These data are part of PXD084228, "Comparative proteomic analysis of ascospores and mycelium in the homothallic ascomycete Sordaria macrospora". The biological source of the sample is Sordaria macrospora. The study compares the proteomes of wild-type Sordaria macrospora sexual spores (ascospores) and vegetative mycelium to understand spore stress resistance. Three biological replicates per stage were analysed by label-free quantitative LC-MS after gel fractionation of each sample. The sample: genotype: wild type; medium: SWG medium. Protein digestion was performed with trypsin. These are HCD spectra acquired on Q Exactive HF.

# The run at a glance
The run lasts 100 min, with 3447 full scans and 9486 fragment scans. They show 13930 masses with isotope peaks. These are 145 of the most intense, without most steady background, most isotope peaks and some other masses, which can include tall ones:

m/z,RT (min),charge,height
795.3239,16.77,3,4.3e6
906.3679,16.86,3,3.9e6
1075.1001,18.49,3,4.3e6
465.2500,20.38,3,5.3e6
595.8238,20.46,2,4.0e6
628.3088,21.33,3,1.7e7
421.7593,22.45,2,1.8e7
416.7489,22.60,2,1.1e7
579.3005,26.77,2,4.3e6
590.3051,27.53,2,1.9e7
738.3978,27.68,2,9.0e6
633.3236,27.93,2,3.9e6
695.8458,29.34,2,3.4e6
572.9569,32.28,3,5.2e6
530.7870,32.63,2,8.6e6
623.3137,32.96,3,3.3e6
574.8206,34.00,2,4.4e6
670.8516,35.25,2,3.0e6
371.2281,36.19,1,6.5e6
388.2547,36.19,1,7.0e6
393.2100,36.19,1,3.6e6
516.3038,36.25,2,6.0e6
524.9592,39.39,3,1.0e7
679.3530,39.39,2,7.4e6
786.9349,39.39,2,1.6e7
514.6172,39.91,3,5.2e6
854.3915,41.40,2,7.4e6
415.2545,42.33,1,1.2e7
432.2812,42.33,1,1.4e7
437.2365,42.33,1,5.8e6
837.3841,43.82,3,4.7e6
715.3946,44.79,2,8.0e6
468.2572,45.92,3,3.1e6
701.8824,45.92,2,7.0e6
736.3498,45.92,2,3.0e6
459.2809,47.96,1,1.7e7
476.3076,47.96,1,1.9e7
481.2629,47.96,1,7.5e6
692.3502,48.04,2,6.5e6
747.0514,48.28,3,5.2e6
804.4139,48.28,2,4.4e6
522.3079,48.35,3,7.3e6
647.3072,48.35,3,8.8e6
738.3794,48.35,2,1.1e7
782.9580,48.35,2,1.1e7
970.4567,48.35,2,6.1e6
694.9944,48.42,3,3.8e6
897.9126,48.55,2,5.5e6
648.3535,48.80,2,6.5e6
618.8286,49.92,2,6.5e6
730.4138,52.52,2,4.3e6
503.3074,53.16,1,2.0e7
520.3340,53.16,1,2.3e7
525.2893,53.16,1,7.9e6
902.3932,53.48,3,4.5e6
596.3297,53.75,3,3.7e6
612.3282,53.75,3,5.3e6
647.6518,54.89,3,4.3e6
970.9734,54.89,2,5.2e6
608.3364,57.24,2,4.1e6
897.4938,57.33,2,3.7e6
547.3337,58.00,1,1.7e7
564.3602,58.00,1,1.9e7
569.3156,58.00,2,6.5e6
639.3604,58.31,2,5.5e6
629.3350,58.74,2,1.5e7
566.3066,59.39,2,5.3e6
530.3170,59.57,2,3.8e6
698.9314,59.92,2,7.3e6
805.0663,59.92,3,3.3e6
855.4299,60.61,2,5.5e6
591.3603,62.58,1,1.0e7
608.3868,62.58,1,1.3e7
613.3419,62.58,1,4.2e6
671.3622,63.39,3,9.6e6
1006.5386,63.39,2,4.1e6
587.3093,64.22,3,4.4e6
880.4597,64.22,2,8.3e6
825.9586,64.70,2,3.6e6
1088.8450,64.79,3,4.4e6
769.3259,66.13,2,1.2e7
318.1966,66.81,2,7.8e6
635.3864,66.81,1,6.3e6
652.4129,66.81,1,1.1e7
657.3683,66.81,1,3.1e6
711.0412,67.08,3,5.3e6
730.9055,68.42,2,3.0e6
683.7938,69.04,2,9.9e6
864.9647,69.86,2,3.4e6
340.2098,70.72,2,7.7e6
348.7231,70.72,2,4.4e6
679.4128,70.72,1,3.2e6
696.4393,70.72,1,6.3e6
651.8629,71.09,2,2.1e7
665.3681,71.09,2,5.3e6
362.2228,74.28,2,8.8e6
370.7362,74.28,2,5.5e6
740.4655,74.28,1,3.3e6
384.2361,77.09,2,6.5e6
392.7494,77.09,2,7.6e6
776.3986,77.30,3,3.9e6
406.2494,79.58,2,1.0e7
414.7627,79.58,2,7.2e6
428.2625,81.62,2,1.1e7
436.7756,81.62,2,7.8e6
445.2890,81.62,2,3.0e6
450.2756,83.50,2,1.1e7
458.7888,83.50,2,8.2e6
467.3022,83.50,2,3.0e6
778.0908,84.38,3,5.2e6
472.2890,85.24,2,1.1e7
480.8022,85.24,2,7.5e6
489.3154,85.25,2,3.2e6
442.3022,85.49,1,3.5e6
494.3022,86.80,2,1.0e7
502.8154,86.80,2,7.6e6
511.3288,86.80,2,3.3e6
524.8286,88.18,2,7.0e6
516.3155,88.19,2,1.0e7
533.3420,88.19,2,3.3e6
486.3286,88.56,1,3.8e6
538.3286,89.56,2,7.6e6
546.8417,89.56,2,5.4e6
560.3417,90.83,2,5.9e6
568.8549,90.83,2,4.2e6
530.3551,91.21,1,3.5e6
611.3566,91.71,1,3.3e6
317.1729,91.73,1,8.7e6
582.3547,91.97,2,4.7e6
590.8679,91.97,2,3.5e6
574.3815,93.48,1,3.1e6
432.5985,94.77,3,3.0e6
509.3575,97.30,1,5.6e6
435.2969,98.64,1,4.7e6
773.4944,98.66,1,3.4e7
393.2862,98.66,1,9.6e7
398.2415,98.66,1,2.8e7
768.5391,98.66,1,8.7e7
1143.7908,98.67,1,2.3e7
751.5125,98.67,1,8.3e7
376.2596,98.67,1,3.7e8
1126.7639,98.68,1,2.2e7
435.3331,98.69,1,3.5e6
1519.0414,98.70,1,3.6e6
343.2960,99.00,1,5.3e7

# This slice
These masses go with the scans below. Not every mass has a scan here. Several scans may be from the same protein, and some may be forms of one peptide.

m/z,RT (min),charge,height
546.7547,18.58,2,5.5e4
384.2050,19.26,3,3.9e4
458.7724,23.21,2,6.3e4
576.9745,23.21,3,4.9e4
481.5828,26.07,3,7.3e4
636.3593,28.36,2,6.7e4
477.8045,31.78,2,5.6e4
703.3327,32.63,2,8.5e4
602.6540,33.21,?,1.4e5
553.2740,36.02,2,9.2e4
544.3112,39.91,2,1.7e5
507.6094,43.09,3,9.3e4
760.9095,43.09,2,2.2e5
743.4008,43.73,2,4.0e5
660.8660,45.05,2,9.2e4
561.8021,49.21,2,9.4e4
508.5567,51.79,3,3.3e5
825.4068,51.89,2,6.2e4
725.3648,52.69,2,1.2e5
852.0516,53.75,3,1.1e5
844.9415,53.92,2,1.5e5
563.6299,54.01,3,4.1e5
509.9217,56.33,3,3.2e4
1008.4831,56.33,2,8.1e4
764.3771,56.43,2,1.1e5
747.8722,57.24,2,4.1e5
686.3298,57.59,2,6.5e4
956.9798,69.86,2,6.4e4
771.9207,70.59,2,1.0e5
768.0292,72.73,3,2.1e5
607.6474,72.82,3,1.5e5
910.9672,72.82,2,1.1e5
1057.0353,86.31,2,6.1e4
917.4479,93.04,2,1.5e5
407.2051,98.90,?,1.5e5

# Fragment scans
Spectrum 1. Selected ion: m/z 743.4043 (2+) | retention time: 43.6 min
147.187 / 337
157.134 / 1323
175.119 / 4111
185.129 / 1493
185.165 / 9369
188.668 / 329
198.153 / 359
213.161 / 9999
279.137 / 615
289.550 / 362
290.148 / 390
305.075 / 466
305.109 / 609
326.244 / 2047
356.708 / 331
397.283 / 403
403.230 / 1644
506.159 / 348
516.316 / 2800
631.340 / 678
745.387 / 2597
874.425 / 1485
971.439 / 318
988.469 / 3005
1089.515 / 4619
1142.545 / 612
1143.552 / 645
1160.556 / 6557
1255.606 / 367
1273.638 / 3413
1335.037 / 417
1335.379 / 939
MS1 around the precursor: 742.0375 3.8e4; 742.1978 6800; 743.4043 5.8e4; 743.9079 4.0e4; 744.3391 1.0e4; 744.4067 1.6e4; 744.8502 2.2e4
What it could be:
1) LVIATNENDILDR (confidence 99%)
Assignments: y1 = 175.119, y2 = 290.148, y3 = 403.230, y4 = 516.316, y5 = 631.340, y6 = 745.387, y7 = 874.425, y8 = 988.469, y9 = 1089.515, y10 = 1160.556, y11 = 1273.638, b2 = 213.161, b3 = 326.244, b4 = 397.283, y8-NH3 = 971.439, y10-H2O = 1142.545, a2 = 185.165, int IA-CO = 157.134, int IA = 185.129, y10-H2O+i = 1143.552

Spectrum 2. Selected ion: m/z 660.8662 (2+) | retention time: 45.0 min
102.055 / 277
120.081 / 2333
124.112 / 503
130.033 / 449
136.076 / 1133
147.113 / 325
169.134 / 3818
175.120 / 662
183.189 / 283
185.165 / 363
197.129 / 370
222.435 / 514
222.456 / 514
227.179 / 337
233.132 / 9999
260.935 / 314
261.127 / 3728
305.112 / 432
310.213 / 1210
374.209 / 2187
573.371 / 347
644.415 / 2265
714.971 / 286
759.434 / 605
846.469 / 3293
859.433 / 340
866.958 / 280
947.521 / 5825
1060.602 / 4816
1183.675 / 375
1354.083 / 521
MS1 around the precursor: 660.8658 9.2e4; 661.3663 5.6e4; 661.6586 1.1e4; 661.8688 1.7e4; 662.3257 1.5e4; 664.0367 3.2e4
What it could be:
1) M[Oxidation]ILTSDAATILR (confidence 99%)
Assignments: y1 = 175.120, y5 = 573.371, y6 = 644.415, y7 = 759.434, y8 = 846.469, y9 = 947.521, y10 = 1060.602, b2 = 261.127, b3 = 374.209, b2-CH4SO = 197.129, b3-CH4SO = 310.213, a2 = 233.132

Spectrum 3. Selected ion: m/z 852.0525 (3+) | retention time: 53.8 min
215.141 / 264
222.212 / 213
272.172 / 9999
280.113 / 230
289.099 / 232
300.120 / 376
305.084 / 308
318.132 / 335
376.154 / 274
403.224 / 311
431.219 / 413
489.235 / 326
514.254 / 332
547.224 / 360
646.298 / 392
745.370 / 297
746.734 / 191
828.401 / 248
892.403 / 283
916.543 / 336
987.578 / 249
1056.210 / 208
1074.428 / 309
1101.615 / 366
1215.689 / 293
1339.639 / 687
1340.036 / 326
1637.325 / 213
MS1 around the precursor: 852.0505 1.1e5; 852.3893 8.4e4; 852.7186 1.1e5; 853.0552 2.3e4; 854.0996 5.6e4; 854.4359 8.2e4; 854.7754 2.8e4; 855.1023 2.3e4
What it could be:
1) TSELTLQC[Carbamidomethyl]FEPNNQM[Oxidation]VVC[Carbamidomethyl]DPR (confidence 90%)
Assignments: y2 = 272.172, y4 = 547.224, y5 = 646.298, y6 = 745.370, y7 = 892.403, b3 = 318.132, b4 = 431.219, y7-CH4SO = 828.401, b3-H2O = 300.120, b5-H2O = 514.254, int LT = 215.141, int QC[Carbamidomethyl] = 289.099

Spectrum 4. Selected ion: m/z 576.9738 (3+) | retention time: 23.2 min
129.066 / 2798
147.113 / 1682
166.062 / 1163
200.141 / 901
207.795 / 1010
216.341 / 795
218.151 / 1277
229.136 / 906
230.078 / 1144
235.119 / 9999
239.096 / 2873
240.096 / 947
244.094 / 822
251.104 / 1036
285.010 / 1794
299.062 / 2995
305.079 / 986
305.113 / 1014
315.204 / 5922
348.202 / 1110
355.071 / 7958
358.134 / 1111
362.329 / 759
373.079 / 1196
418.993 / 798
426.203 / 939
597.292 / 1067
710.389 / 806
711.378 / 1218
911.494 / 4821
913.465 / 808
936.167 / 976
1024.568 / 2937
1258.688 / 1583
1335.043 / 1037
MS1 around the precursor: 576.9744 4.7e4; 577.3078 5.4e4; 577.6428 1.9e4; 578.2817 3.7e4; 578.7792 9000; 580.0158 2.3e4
What it could be:
1) AGDNIPHISLSTAHPAK (confidence 99%)
Assignments: y1 = 147.113, y2 = 218.151, y3 = 315.204, y7 = 711.378, y9 = 911.494, y10 = 1024.568, y12 = 1258.688, b2 = 129.066, b3 = 244.094, b4 = 358.134, y2-H2O = 200.141, int IPH = 348.202

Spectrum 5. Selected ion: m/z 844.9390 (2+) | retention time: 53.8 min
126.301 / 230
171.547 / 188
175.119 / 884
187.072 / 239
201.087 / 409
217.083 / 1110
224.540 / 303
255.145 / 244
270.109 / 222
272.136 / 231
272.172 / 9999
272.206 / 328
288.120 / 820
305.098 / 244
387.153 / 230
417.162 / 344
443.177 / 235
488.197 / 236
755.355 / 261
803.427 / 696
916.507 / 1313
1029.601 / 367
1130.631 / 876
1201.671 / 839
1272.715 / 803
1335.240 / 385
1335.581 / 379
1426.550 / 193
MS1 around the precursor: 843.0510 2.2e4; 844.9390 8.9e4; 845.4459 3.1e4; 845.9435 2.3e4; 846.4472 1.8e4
What it could be:
1) TDAEAATLITTTIDPR (confidence 99%)
Assignments: y1 = 175.119, y2 = 272.172, y7 = 803.427, y8 = 916.507, y9 = 1029.601, y10 = 1130.631, y11 = 1201.671, y12 = 1272.715, b2 = 217.083, b3 = 288.120, b4 = 417.162, b5 = 488.197, y2-NH3 = 255.145, b3-H2O = 270.109, b8-H2O = 755.355, int DA = 187.072, int AE = 201.087, int DAEA = 387.153

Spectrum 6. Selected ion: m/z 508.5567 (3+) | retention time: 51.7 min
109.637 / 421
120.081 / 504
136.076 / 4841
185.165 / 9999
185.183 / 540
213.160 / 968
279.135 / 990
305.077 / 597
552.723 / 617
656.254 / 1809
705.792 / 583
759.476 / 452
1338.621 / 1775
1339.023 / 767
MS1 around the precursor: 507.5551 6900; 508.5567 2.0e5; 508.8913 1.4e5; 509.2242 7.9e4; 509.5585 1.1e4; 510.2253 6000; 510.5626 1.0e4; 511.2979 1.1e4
What it could be:
1) VLSPM[Oxidation]SEEDESER (confidence 60%)
2) other (confidence 40%)
Assignments: y11²⁺ = 656.254, b2 = 213.160, a2 = 185.165

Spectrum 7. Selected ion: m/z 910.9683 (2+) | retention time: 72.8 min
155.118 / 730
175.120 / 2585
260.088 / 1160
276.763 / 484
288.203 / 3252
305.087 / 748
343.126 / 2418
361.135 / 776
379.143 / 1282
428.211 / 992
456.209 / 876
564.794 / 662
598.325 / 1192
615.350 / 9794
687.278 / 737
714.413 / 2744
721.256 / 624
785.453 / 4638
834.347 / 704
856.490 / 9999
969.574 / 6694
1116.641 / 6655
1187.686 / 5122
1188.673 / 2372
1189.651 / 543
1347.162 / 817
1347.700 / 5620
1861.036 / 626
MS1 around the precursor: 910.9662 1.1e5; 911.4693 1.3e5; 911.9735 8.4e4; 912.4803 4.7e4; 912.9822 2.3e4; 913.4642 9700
What it could be:
1) SGDTLC[Carbamidomethyl]AFIAAVPTEIR (confidence 99%)
Assignments: y1 = 175.120, y2 = 288.203, y5 = 615.350, y6 = 714.413, y7 = 785.453, y8 = 856.490, y9 = 969.574, y10 = 1116.641, y11 = 1187.686, y12 = 1347.700, b3 = 260.088, b4 = 361.135, y5-NH3 = 598.325, b4-H2O = 343.126, b5-H2O = 456.209, b7-H2O = 687.278, b8-H2O = 834.347, int C[Carbamidomethyl]AF = 379.143

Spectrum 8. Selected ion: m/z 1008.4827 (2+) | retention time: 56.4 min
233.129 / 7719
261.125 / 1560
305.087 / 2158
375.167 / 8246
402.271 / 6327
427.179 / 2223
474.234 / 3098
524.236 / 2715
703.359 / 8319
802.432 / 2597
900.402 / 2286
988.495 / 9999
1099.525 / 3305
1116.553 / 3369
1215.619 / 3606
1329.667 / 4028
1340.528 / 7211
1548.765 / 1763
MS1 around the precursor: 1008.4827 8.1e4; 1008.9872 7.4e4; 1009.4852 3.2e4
What it could be:
1) [Gln->pyro-Glu]-QTVDPYNVQGEVGEDGVVK (confidence 99%)
Assignments: y4 = 402.271, y7 = 703.359, y8 = 802.432, y10 = 988.495, y11 = 1116.553, y12 = 1215.619, y13 = 1329.667, b4 = 427.179, b5 = 524.236, b8 = 900.402, y11-NH3 = 1099.525, int PY-CO = 233.129, int PY = 261.125, int PYN = 375.167, int PYNV = 474.234

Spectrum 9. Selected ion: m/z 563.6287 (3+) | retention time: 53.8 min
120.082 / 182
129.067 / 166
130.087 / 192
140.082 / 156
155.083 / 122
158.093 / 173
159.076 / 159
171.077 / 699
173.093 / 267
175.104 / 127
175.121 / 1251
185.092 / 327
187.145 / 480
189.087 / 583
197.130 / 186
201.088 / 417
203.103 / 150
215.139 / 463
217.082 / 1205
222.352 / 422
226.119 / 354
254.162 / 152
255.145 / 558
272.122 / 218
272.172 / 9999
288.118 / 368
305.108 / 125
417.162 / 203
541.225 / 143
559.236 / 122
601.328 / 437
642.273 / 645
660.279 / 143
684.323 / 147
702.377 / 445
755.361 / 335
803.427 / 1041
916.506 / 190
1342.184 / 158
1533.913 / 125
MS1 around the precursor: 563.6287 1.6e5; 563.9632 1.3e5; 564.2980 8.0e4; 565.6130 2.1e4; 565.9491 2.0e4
The same neutral mass as scan 5, at another charge and at about the same time. The peaks in common include that scan's b2, b3, b4, y1, y2, y7 and y8.
What it could be:
1) TDAEAATLITTTIDPR (confidence 99%)
Assignments: y1 = 175.121, y2 = 272.172, y5 = 601.328, y6 = 702.377, y7 = 803.427, y8 = 916.506, b2 = 217.082, b3 = 288.118, b4 = 417.162, b6 = 559.236, b7 = 660.279, y1-NH3 = 158.093, y2-H2O = 254.162, y2-NH3 = 255.145, b6-H2O = 541.225, b7-H2O = 642.273, b8-H2O = 755.361, a2 = 189.087, int AT-H2O = 155.083, int AT = 173.093, int TT-H2O = 185.092, int TL-CO = 187.145, int TL-H2O = 197.130, int AE = 201.088, int TT = 203.103, int TL = 215.139, int AEA = 272.122

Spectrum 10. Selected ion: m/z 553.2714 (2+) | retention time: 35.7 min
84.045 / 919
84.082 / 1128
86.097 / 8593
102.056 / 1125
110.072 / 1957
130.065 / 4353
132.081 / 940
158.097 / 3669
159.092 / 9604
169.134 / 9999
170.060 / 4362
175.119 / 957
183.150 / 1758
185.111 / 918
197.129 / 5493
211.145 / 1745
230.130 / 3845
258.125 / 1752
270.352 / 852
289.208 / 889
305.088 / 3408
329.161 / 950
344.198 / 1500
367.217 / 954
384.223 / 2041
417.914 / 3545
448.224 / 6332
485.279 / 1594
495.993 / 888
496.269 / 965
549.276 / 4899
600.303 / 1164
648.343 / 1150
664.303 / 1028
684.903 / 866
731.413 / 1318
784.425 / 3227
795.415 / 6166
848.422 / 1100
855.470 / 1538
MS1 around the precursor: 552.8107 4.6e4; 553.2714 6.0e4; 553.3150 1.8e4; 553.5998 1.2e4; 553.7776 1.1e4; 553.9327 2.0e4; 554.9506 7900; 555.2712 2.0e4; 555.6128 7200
What it could be: no reliable match

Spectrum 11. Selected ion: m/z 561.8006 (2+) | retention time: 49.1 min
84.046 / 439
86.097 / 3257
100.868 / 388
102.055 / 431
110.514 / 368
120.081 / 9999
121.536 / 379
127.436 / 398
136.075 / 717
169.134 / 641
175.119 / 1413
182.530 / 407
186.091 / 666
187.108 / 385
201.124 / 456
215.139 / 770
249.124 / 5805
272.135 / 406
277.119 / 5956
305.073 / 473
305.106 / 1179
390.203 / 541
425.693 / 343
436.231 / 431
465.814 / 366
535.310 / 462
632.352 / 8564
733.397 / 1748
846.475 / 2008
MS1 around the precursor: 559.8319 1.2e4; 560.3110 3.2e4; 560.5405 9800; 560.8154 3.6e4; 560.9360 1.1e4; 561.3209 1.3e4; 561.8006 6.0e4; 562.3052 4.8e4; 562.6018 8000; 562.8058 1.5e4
What it could be:
1) FELTPVFNR (confidence 99%)
Assignments: y1 = 175.119, y3 = 436.231, y5 = 632.352, y6 = 733.397, y7 = 846.475, b2 = 277.119, b3 = 390.203, y2-NH3 = 272.135, a2 = 249.124, int LT = 215.139, imm(E-H2O) = 84.046, imm(L/I) = 86.097, imm(E) = 102.055, imm(F) = 120.081

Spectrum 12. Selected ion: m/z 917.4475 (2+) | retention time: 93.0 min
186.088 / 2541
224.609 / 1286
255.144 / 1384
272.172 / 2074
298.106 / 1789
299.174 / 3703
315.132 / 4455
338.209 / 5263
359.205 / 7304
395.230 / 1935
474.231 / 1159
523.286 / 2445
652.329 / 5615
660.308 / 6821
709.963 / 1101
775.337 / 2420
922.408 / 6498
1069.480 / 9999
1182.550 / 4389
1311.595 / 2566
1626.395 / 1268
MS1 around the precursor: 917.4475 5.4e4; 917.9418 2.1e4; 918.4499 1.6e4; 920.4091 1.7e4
What it could be:
1) [Gln->pyro-Glu]-QLLGQEIFFDWDSPR (confidence 99%)
Assignments: y2 = 272.172, y3 = 359.205, y4 = 474.231, y5 = 660.308, y6 = 775.337, y7 = 922.408, y8 = 1069.480, y9 = 1182.550, y10 = 1311.595, b3 = 338.209, b4 = 395.230, b5 = 523.286, b6 = 652.329, y2-NH3 = 255.144, int GQ = 186.088, int GQE = 315.132

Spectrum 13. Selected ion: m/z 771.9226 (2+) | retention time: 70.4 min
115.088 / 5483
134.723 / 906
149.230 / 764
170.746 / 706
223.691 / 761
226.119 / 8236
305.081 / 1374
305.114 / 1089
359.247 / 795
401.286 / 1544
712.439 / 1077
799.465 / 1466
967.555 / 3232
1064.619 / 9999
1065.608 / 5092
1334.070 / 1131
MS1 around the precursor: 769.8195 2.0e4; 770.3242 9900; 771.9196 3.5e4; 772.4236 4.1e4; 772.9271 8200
What it could be:
1) [Gln->pyro-Glu]-QAAPQPPASPVDLLR (confidence 90%)
Assignments: y3 = 401.286, y6 = 712.439, y7 = 799.465, y9 = 967.555, a3 = 226.119

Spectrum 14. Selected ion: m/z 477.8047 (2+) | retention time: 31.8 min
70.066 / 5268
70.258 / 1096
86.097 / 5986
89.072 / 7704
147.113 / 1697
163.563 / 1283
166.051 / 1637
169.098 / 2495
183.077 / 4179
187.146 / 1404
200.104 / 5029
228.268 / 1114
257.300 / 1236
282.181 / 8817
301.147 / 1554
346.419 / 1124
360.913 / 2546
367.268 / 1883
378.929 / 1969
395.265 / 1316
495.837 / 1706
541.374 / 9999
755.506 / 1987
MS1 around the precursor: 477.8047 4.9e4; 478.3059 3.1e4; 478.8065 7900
What it could be:
1) AQTIPALIK (confidence 99%)
Assignments: y1 = 147.113, y5 = 541.374, y7 = 755.506, b2 = 200.104, b2-NH3 = 183.077, int PA = 169.098, int IPA = 282.181, int IPAL = 395.265, imm(P) = 70.066, imm(L/I) = 86.097

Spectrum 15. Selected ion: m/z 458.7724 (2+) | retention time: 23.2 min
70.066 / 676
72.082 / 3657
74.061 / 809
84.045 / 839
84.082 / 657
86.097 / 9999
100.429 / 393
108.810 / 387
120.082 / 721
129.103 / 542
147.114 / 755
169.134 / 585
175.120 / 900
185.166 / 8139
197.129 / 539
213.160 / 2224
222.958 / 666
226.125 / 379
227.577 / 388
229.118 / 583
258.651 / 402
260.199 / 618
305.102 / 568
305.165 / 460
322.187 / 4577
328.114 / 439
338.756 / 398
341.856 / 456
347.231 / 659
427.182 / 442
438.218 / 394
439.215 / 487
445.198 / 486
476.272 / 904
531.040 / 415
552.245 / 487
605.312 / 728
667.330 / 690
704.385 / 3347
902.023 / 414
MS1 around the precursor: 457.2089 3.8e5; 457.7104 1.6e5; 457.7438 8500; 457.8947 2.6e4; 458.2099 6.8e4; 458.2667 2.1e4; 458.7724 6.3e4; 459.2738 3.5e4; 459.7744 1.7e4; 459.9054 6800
What it could be:
1) LVVEESLK (confidence 99%)
Assignments: y1 = 147.114, y2 = 260.199, y3 = 347.231, y4 = 476.272, y5 = 605.312, y6 = 704.385, b2 = 213.160, y1-H2O = 129.103, a2 = 185.166, int VE = 229.118, imm(V) = 72.082, imm(E-H2O) = 84.045, imm(K-NH3) = 84.082, imm(L/I) = 86.097

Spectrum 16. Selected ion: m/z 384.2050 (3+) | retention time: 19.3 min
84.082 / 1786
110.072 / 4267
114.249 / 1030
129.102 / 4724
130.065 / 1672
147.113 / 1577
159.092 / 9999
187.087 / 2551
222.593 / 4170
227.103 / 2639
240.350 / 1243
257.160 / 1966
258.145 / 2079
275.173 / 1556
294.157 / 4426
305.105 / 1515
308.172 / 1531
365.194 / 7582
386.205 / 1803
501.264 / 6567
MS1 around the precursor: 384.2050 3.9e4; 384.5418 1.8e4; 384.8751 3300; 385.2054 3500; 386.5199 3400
What it could be:
1) GVHAVWPEQK (confidence 99%)
Assignments: y1 = 147.113, y2 = 275.173, y4 = 501.264, b3 = 294.157, b4 = 365.194, y2-H2O = 257.160, y2-NH3 = 258.145, y3-H2O = 386.205, a2 = 129.102, int PE = 227.103, int VHA = 308.172, imm(K-NH3) = 84.082, imm(H) = 110.072, imm(W) = 159.092

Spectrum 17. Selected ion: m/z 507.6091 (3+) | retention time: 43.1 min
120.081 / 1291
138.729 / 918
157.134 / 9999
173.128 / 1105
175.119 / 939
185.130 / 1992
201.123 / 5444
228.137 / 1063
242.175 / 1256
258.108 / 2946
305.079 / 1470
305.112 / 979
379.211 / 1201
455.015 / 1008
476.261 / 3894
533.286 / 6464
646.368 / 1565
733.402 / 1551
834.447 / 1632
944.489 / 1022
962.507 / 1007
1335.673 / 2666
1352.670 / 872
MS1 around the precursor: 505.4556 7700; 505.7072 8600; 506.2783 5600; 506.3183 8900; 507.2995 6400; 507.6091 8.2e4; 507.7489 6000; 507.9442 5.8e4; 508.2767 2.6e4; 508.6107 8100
What it could be:
1) AISSTVQTSLGPFGR (confidence 99%)
Assignments: y1 = 175.119, y3 = 379.211, y4 = 476.261, y5 = 533.286, y6 = 646.368, y7 = 733.402, y8 = 834.447, y9 = 962.507, b2 = 185.130, y9-H2O = 944.489, a2 = 157.134, int IS-CO = 173.128, int IS = 201.123, imm(F) = 120.081

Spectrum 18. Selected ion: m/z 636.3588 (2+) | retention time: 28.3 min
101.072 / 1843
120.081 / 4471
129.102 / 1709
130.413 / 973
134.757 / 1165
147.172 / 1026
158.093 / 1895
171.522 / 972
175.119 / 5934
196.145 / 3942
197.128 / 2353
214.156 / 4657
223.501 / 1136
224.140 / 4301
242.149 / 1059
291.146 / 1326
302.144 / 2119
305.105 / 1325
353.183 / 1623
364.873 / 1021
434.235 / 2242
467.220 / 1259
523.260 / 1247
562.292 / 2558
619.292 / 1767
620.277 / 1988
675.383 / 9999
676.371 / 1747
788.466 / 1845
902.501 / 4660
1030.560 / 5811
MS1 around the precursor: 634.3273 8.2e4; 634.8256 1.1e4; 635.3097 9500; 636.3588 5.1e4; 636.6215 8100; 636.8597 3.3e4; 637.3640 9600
What it could be: unidentified

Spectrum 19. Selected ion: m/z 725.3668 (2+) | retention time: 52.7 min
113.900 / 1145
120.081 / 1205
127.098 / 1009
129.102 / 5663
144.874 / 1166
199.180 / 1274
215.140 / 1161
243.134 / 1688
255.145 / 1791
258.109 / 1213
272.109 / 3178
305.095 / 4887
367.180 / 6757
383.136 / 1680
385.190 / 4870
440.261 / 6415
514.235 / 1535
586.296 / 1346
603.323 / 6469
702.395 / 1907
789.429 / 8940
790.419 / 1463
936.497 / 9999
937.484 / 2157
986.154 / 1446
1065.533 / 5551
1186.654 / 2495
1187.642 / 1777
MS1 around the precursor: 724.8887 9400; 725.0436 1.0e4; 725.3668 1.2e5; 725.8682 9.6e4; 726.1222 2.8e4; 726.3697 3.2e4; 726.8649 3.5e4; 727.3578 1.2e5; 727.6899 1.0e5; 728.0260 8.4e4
What it could be:
1) C[Pyro-carbamidomethyl]KLEFSVYPAPR (confidence 75%)
2) other (confidence 25%)
Assignments: y4 = 440.261, y5 = 603.323, y6 = 702.395, y7 = 789.429, y8 = 936.497, y9 = 1065.533, b2 = 272.109, b3 = 385.190, b4 = 514.235, y2-NH3 = 255.145, y5-NH3 = 586.296, b3-H2O = 367.180, int LE-CO = 215.140, int LE = 243.134, imm(F) = 120.081

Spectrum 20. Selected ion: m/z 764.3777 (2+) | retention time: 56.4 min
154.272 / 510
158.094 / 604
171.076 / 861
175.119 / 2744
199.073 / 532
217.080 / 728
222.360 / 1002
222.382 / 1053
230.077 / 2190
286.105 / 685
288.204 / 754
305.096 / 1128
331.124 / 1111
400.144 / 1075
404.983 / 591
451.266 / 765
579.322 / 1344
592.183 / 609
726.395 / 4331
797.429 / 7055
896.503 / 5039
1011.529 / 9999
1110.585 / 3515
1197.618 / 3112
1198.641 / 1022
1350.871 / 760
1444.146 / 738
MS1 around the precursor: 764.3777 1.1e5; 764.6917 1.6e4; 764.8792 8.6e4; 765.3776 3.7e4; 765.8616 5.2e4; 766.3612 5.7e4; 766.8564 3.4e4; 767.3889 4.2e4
What it could be:
1) GGDTSVDVAFQYLR (confidence 99%)
Assignments: y1 = 175.119, y2 = 288.204, y3 = 451.266, y4 = 579.322, y5 = 726.395, y6 = 797.429, y7 = 896.503, y8 = 1011.529, y9 = 1110.585, y10 = 1197.618, b3 = 230.077, b4 = 331.124, y1-NH3 = 158.094, b5-H2O = 400.144, int DT-H2O = 199.073, int DT = 217.080

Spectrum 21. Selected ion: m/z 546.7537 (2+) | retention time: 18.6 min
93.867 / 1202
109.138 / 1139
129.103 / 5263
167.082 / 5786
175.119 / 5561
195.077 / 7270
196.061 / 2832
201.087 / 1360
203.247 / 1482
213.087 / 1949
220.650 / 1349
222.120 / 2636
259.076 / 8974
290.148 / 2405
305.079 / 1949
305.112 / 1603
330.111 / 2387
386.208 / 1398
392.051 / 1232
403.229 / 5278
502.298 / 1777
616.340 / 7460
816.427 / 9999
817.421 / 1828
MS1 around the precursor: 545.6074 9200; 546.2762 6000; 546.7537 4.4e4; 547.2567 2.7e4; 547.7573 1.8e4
What it could be:
1) EM[Oxidation]AENVLDR (confidence 99%)
Assignments: y1 = 175.119, y2 = 290.148, y3 = 403.229, y4 = 502.298, y5 = 616.340, y7 = 816.427, y3-NH3 = 386.208, b2-CH4SO = 213.087, b2-H2O = 259.076, b3-H2O = 330.111, int AE = 201.087

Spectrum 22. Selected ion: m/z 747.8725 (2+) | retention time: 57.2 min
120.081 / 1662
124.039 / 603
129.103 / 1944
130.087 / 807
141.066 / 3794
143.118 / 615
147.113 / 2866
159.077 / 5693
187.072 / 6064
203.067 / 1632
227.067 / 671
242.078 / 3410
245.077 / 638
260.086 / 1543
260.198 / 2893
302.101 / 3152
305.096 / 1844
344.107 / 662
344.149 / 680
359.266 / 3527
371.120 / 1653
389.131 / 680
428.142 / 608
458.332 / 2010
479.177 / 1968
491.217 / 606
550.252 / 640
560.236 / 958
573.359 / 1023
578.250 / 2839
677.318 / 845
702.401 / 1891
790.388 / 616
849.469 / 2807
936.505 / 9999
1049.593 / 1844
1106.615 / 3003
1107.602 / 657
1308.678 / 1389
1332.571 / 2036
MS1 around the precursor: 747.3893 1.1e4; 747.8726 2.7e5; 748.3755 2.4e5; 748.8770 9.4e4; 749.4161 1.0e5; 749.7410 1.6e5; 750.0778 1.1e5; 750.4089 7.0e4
What it could be:
1) GEDSGLSFEDVVLK (confidence 99%)
Assignments: y1 = 147.113, y2 = 260.198, y3 = 359.266, y4 = 458.332, y5 = 573.359, y6 = 702.401, y7 = 849.469, y8 = 936.505, y9 = 1049.593, y10 = 1106.615, y12 = 1308.678, b2 = 187.072, b3 = 302.101, b4 = 389.131, y1-H2O = 129.103, y1-NH3 = 130.087, b4-H2O = 371.120, b5-H2O = 428.142, a2 = 159.077, int DS = 203.067, int ED-H2O = 227.067, int DSG-H2O = 242.078, int ED = 245.077, int DSG = 260.086, int EDV = 344.149, int SFED = 479.177, int FEDV = 491.217, imm(F) = 120.081

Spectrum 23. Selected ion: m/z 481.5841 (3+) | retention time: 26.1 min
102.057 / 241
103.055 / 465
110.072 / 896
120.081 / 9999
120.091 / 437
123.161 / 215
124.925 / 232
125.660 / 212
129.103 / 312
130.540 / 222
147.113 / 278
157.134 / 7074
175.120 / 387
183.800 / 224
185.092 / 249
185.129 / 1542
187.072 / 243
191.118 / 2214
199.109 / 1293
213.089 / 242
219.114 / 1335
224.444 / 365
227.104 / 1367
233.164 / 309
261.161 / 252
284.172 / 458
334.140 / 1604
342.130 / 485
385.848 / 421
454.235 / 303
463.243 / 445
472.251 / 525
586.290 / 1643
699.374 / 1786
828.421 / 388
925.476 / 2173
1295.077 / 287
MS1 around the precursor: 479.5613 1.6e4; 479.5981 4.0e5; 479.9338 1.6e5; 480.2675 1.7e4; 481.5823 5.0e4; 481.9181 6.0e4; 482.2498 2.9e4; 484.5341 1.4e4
What it could be:
1) ALFADPEINSTHK (confidence 99%)
Assignments: y1 = 147.113, y2 = 284.172, y4 = 472.251, y5 = 586.290, y6 = 699.374, y7 = 828.421, y8 = 925.476, y8²⁺ = 463.243, b2 = 185.129, y1-H2O = 129.103, y4-H2O = 454.235, a2 = 157.134, int DP-CO = 185.092, int AD = 187.072, int FA-CO = 191.118, int PE-CO = 199.109, int DP = 213.089, int FA = 219.114, int PE = 227.104, int LF-CO = 233.164, int LF = 261.161, int FAD = 334.140, int DPE = 342.130, imm(E) = 102.057, imm(H) = 110.072, imm(F) = 120.081

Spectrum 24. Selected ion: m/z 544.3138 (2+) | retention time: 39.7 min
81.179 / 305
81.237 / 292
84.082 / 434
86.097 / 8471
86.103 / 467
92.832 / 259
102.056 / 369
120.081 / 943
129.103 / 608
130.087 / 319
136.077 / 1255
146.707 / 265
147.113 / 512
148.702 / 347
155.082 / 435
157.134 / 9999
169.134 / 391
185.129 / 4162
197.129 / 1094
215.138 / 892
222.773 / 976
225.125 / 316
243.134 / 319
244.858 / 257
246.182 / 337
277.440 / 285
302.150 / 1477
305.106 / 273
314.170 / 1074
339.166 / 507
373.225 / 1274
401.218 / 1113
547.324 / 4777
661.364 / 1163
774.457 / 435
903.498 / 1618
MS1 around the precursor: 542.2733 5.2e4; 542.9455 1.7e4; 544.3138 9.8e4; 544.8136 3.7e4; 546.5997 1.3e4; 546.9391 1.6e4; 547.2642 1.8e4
What it could be:
1) AIELNPGFVK (confidence 99%)
Assignments: y1 = 147.113, y2 = 246.182, y5 = 547.324, y6 = 661.364, y7 = 774.457, y8 = 903.498, b2 = 185.129, b3 = 314.170, y1-H2O = 129.103, y1-NH3 = 130.087, a2 = 157.134, int PG = 155.082, int IE-CO = 215.138, int IE-H2O = 225.125, int IE = 243.134, int PGF = 302.150, int PGFV = 401.218, imm(K-NH3) = 84.082, imm(L/I) = 86.097, imm(E) = 102.056, imm(F) = 120.081

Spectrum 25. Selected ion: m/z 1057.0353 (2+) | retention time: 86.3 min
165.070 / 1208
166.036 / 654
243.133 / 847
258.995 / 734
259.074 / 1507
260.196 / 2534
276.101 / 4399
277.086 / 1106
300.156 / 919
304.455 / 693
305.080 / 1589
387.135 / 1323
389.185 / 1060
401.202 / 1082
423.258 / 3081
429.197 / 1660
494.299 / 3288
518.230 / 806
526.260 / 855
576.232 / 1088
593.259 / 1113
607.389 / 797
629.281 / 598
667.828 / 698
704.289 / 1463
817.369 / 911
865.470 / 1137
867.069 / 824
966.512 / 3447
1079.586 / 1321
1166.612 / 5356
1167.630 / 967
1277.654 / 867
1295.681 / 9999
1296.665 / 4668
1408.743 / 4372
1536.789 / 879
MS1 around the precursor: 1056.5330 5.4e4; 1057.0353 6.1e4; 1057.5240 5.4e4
What it could be: unidentified

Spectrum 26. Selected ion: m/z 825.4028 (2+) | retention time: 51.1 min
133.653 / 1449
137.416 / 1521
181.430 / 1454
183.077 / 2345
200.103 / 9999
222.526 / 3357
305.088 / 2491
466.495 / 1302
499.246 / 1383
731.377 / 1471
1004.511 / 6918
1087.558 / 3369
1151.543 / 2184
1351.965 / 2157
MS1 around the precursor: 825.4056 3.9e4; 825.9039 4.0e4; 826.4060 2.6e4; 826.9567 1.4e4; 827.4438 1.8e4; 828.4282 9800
What it could be:
1) AQADIM[Oxidation]GSDLLC[Carbamidomethyl]IAR (confidence 60%)
2) other (confidence 40%)
Assignments: y9 = 1004.511, y10 = 1151.543, b2 = 200.103, b5 = 499.246, y10-CH4SO = 1087.558, b2-NH3 = 183.077

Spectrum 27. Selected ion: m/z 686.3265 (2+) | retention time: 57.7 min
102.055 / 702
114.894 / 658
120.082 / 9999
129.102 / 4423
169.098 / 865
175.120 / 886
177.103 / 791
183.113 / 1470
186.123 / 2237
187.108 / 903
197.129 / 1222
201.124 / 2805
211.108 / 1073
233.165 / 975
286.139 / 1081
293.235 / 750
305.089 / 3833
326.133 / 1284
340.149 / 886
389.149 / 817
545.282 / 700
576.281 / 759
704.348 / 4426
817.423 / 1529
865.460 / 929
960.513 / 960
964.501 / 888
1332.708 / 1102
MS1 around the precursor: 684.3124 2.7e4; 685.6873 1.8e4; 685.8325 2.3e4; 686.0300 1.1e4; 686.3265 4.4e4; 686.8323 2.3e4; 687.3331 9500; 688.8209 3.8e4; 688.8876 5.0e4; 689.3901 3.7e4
What it could be: no confident match

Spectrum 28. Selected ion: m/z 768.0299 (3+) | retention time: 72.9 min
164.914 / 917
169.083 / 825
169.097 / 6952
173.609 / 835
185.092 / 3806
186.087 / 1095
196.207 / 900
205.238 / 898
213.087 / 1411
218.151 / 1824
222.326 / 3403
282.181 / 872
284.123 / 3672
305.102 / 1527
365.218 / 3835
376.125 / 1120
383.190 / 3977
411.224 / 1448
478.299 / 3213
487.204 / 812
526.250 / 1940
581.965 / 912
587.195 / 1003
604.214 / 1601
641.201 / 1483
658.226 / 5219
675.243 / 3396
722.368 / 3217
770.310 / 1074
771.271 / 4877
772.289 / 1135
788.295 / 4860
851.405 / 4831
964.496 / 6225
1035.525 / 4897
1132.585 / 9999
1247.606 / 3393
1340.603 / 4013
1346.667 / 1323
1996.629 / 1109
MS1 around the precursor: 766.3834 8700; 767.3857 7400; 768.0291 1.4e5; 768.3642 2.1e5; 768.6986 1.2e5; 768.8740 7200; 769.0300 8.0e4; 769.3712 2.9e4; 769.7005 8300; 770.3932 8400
What it could be:
1) [Acetyl]-AANNM[Oxidation]NNPAVDPALEDELFAK (confidence 99%)
Assignments: y2 = 218.151, y3 = 365.218, y4 = 478.299, y6 = 722.368, y7 = 851.405, y8 = 964.496, y9 = 1035.525, y10 = 1132.585, y11 = 1247.606, y12 = 1346.667, b2 = 185.092, b7 = 788.295, b7-NH3 = 771.271, int PA = 169.097, int AN = 186.087, int DP = 213.087, int PAL = 282.181, int DPA = 284.123, int NNM[Oxidation] = 376.125, int PAVD = 383.190, int PALE = 411.224, int LEDE = 487.204, int PALED = 526.250

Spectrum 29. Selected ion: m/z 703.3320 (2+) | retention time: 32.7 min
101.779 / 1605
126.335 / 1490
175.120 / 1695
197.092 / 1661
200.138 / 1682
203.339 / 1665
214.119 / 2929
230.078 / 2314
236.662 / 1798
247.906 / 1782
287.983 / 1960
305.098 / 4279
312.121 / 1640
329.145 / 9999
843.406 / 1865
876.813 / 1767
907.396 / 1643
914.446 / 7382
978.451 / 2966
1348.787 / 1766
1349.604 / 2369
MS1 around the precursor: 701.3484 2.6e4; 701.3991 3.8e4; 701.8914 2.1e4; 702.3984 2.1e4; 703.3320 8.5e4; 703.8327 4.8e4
What it could be:
1) VNDVANDWM[Oxidation]AVR (confidence 90%)
Assignments: y1 = 175.120, y7 = 907.396, y8 = 978.451, b2 = 214.119, b3 = 329.145, y8-CH4SO = 914.446, b2-NH3 = 197.092, b3-NH3 = 312.121, int ND = 230.078

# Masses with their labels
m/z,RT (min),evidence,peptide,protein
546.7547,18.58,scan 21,EM[Oxidation]AENVLDR,Tubulin alpha chain (A0A8S9A4Y9)
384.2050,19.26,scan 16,GVHAVWPEQK,Isocitrate lyase (A0A8S8ZJP5)
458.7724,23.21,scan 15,LVVEESLK,Cytochrome b5 heme-binding domain-containing protein (A0A8S9A050)
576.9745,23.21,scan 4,AGDNIPHISLSTAHPAK,Threonine synthase (A0A8S8ZFR0)
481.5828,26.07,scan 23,ALFADPEINSTHK,Threonine synthase (A0A8S8ZFR0)
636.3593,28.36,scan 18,unassigned,-
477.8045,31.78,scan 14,AQTIPALIK,Actin-related protein 4 (A0A8S8ZLA6)
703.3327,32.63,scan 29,VNDVANDWM[Oxidation]AVR,Threonine synthase (A0A8S8ZFR0)
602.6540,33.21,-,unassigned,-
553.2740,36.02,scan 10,unassigned,-
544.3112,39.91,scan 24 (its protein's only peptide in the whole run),AIELNPGFVK,Serine/threonine-protein phosphatase (A0A8S9A1T8) (rests on one peptide)
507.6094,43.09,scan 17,AISSTVQTSLGPFGR,T-complex protein 1 subunit theta (A0A8S8ZQT0)
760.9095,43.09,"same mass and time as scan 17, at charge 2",AISSTVQTSLGPFGR,T-complex protein 1 subunit theta (A0A8S8ZQT0)
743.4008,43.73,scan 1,LVIATNENDILDR,Threonine synthase (A0A8S8ZFR0)
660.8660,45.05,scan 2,M[Oxidation]ILTSDAATILR,T-complex protein 1 subunit theta (A0A8S8ZQT0)
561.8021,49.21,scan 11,FELTPVFNR,Glycylpeptide N-tetradecanoyltransferase (A0A8S8ZCQ8)
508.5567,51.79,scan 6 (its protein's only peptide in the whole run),VLSPM[Oxidation]SEEDESER (uncertain),"ACB domain-containing protein (A0A8S8ZTL3), if the peptide is right (rests on one peptide)"
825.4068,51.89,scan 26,AQADIM[Oxidation]GSDLLC[Carbamidomethyl]IAR (uncertain),"Isocitrate lyase (A0A8S8ZJP5), if the peptide is right"
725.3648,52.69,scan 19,C[Pyro-carbamidomethyl]KLEFSVYPAPR (uncertain),"Tubulin alpha chain (A0A8S9A4Y9), if the peptide is right"
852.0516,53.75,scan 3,TSELTLQC[Carbamidomethyl]FEPNNQM[Oxidation]VVC[Carbamidomethyl]DPR,Tubulin alpha chain (A0A8S9A4Y9)
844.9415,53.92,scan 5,TDAEAATLITTTIDPR,Isocitrate lyase (A0A8S8ZJP5)
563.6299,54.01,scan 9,TDAEAATLITTTIDPR,Isocitrate lyase (A0A8S8ZJP5)
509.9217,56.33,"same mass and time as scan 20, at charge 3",GGDTSVDVAFQYLR,"Tryptophan--tRNA ligase, cytoplasmic (A0A8S8ZID7)"
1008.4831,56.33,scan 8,[Gln->pyro-Glu]-QTVDPYNVQGEVGEDGVVK,"Tryptophan--tRNA ligase, cytoplasmic (A0A8S8ZID7)"
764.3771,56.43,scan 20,GGDTSVDVAFQYLR,"Tryptophan--tRNA ligase, cytoplasmic (A0A8S8ZID7)"
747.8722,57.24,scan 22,GEDSGLSFEDVVLK,Threonine synthase (A0A8S8ZFR0)
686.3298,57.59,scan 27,unassigned,-
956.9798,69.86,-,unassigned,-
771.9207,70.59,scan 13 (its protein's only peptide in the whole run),[Gln->pyro-Glu]-QAAPQPPASPVDLLR,Erythromycin esterase (A0A8S8ZYQ4) (rests on one peptide)
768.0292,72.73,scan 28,[Acetyl]-AANNM[Oxidation]NNPAVDPALEDELFAK,Isocitrate lyase (A0A8S8ZJP5)
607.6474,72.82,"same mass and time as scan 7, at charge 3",SGDTLC[Carbamidomethyl]AFIAAVPTEIR,Glycylpeptide N-tetradecanoyltransferase (A0A8S8ZCQ8)
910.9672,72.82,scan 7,SGDTLC[Carbamidomethyl]AFIAAVPTEIR,Glycylpeptide N-tetradecanoyltransferase (A0A8S8ZCQ8)
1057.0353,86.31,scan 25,unassigned,-
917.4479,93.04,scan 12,[Gln->pyro-Glu]-QLLGQEIFFDWDSPR,Isocitrate lyase (A0A8S8ZJP5)
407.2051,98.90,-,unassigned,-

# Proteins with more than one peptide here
- Scans 1, 4, 22, 23 and 29: 5 peptides of Threonine synthase (SMACR_08873, A0A8S8ZFR0). These scans cover residues 28-41, 232-244, 311-323, 473-489 and 525-536 of its 554 residues.
- Scans 2 and 17: 2 peptides of T-complex protein 1 subunit theta (SMACR_01988, A0A8S8ZQT0). These scans cover residues 37-51 and 62-73 of its 543 residues.
- Scans 3 and 21: 2 peptides of Tubulin alpha chain (SMACR_04628, A0A8S9A4Y9). These scans cover residues 114-122 and 289-309 of its 454 residues. Scan 19 may belong here too.
- Scans 5, 9, 12, 16 and 28: 4 peptides of Isocitrate lyase (SMACR_04370, A0A8S8ZJP5). These scans cover residues 2-22, 253-268, 360-374 and 421-430 of its 548 residues. Scan 26 may belong here too.
- Scans 7 and 11: 2 peptides of Glycylpeptide N-tetradecanoyltransferase (SMACR_07452, A0A8S8ZCQ8). These scans cover residues 263-279 and 405-413 of its 571 residues.
- Scans 8 and 20: 2 peptides of Tryptophan--tRNA ligase, cytoplasmic (SMACR_06611, A0A8S8ZID7). These scans cover residues 27-45 and 350-363 of its 491 residues.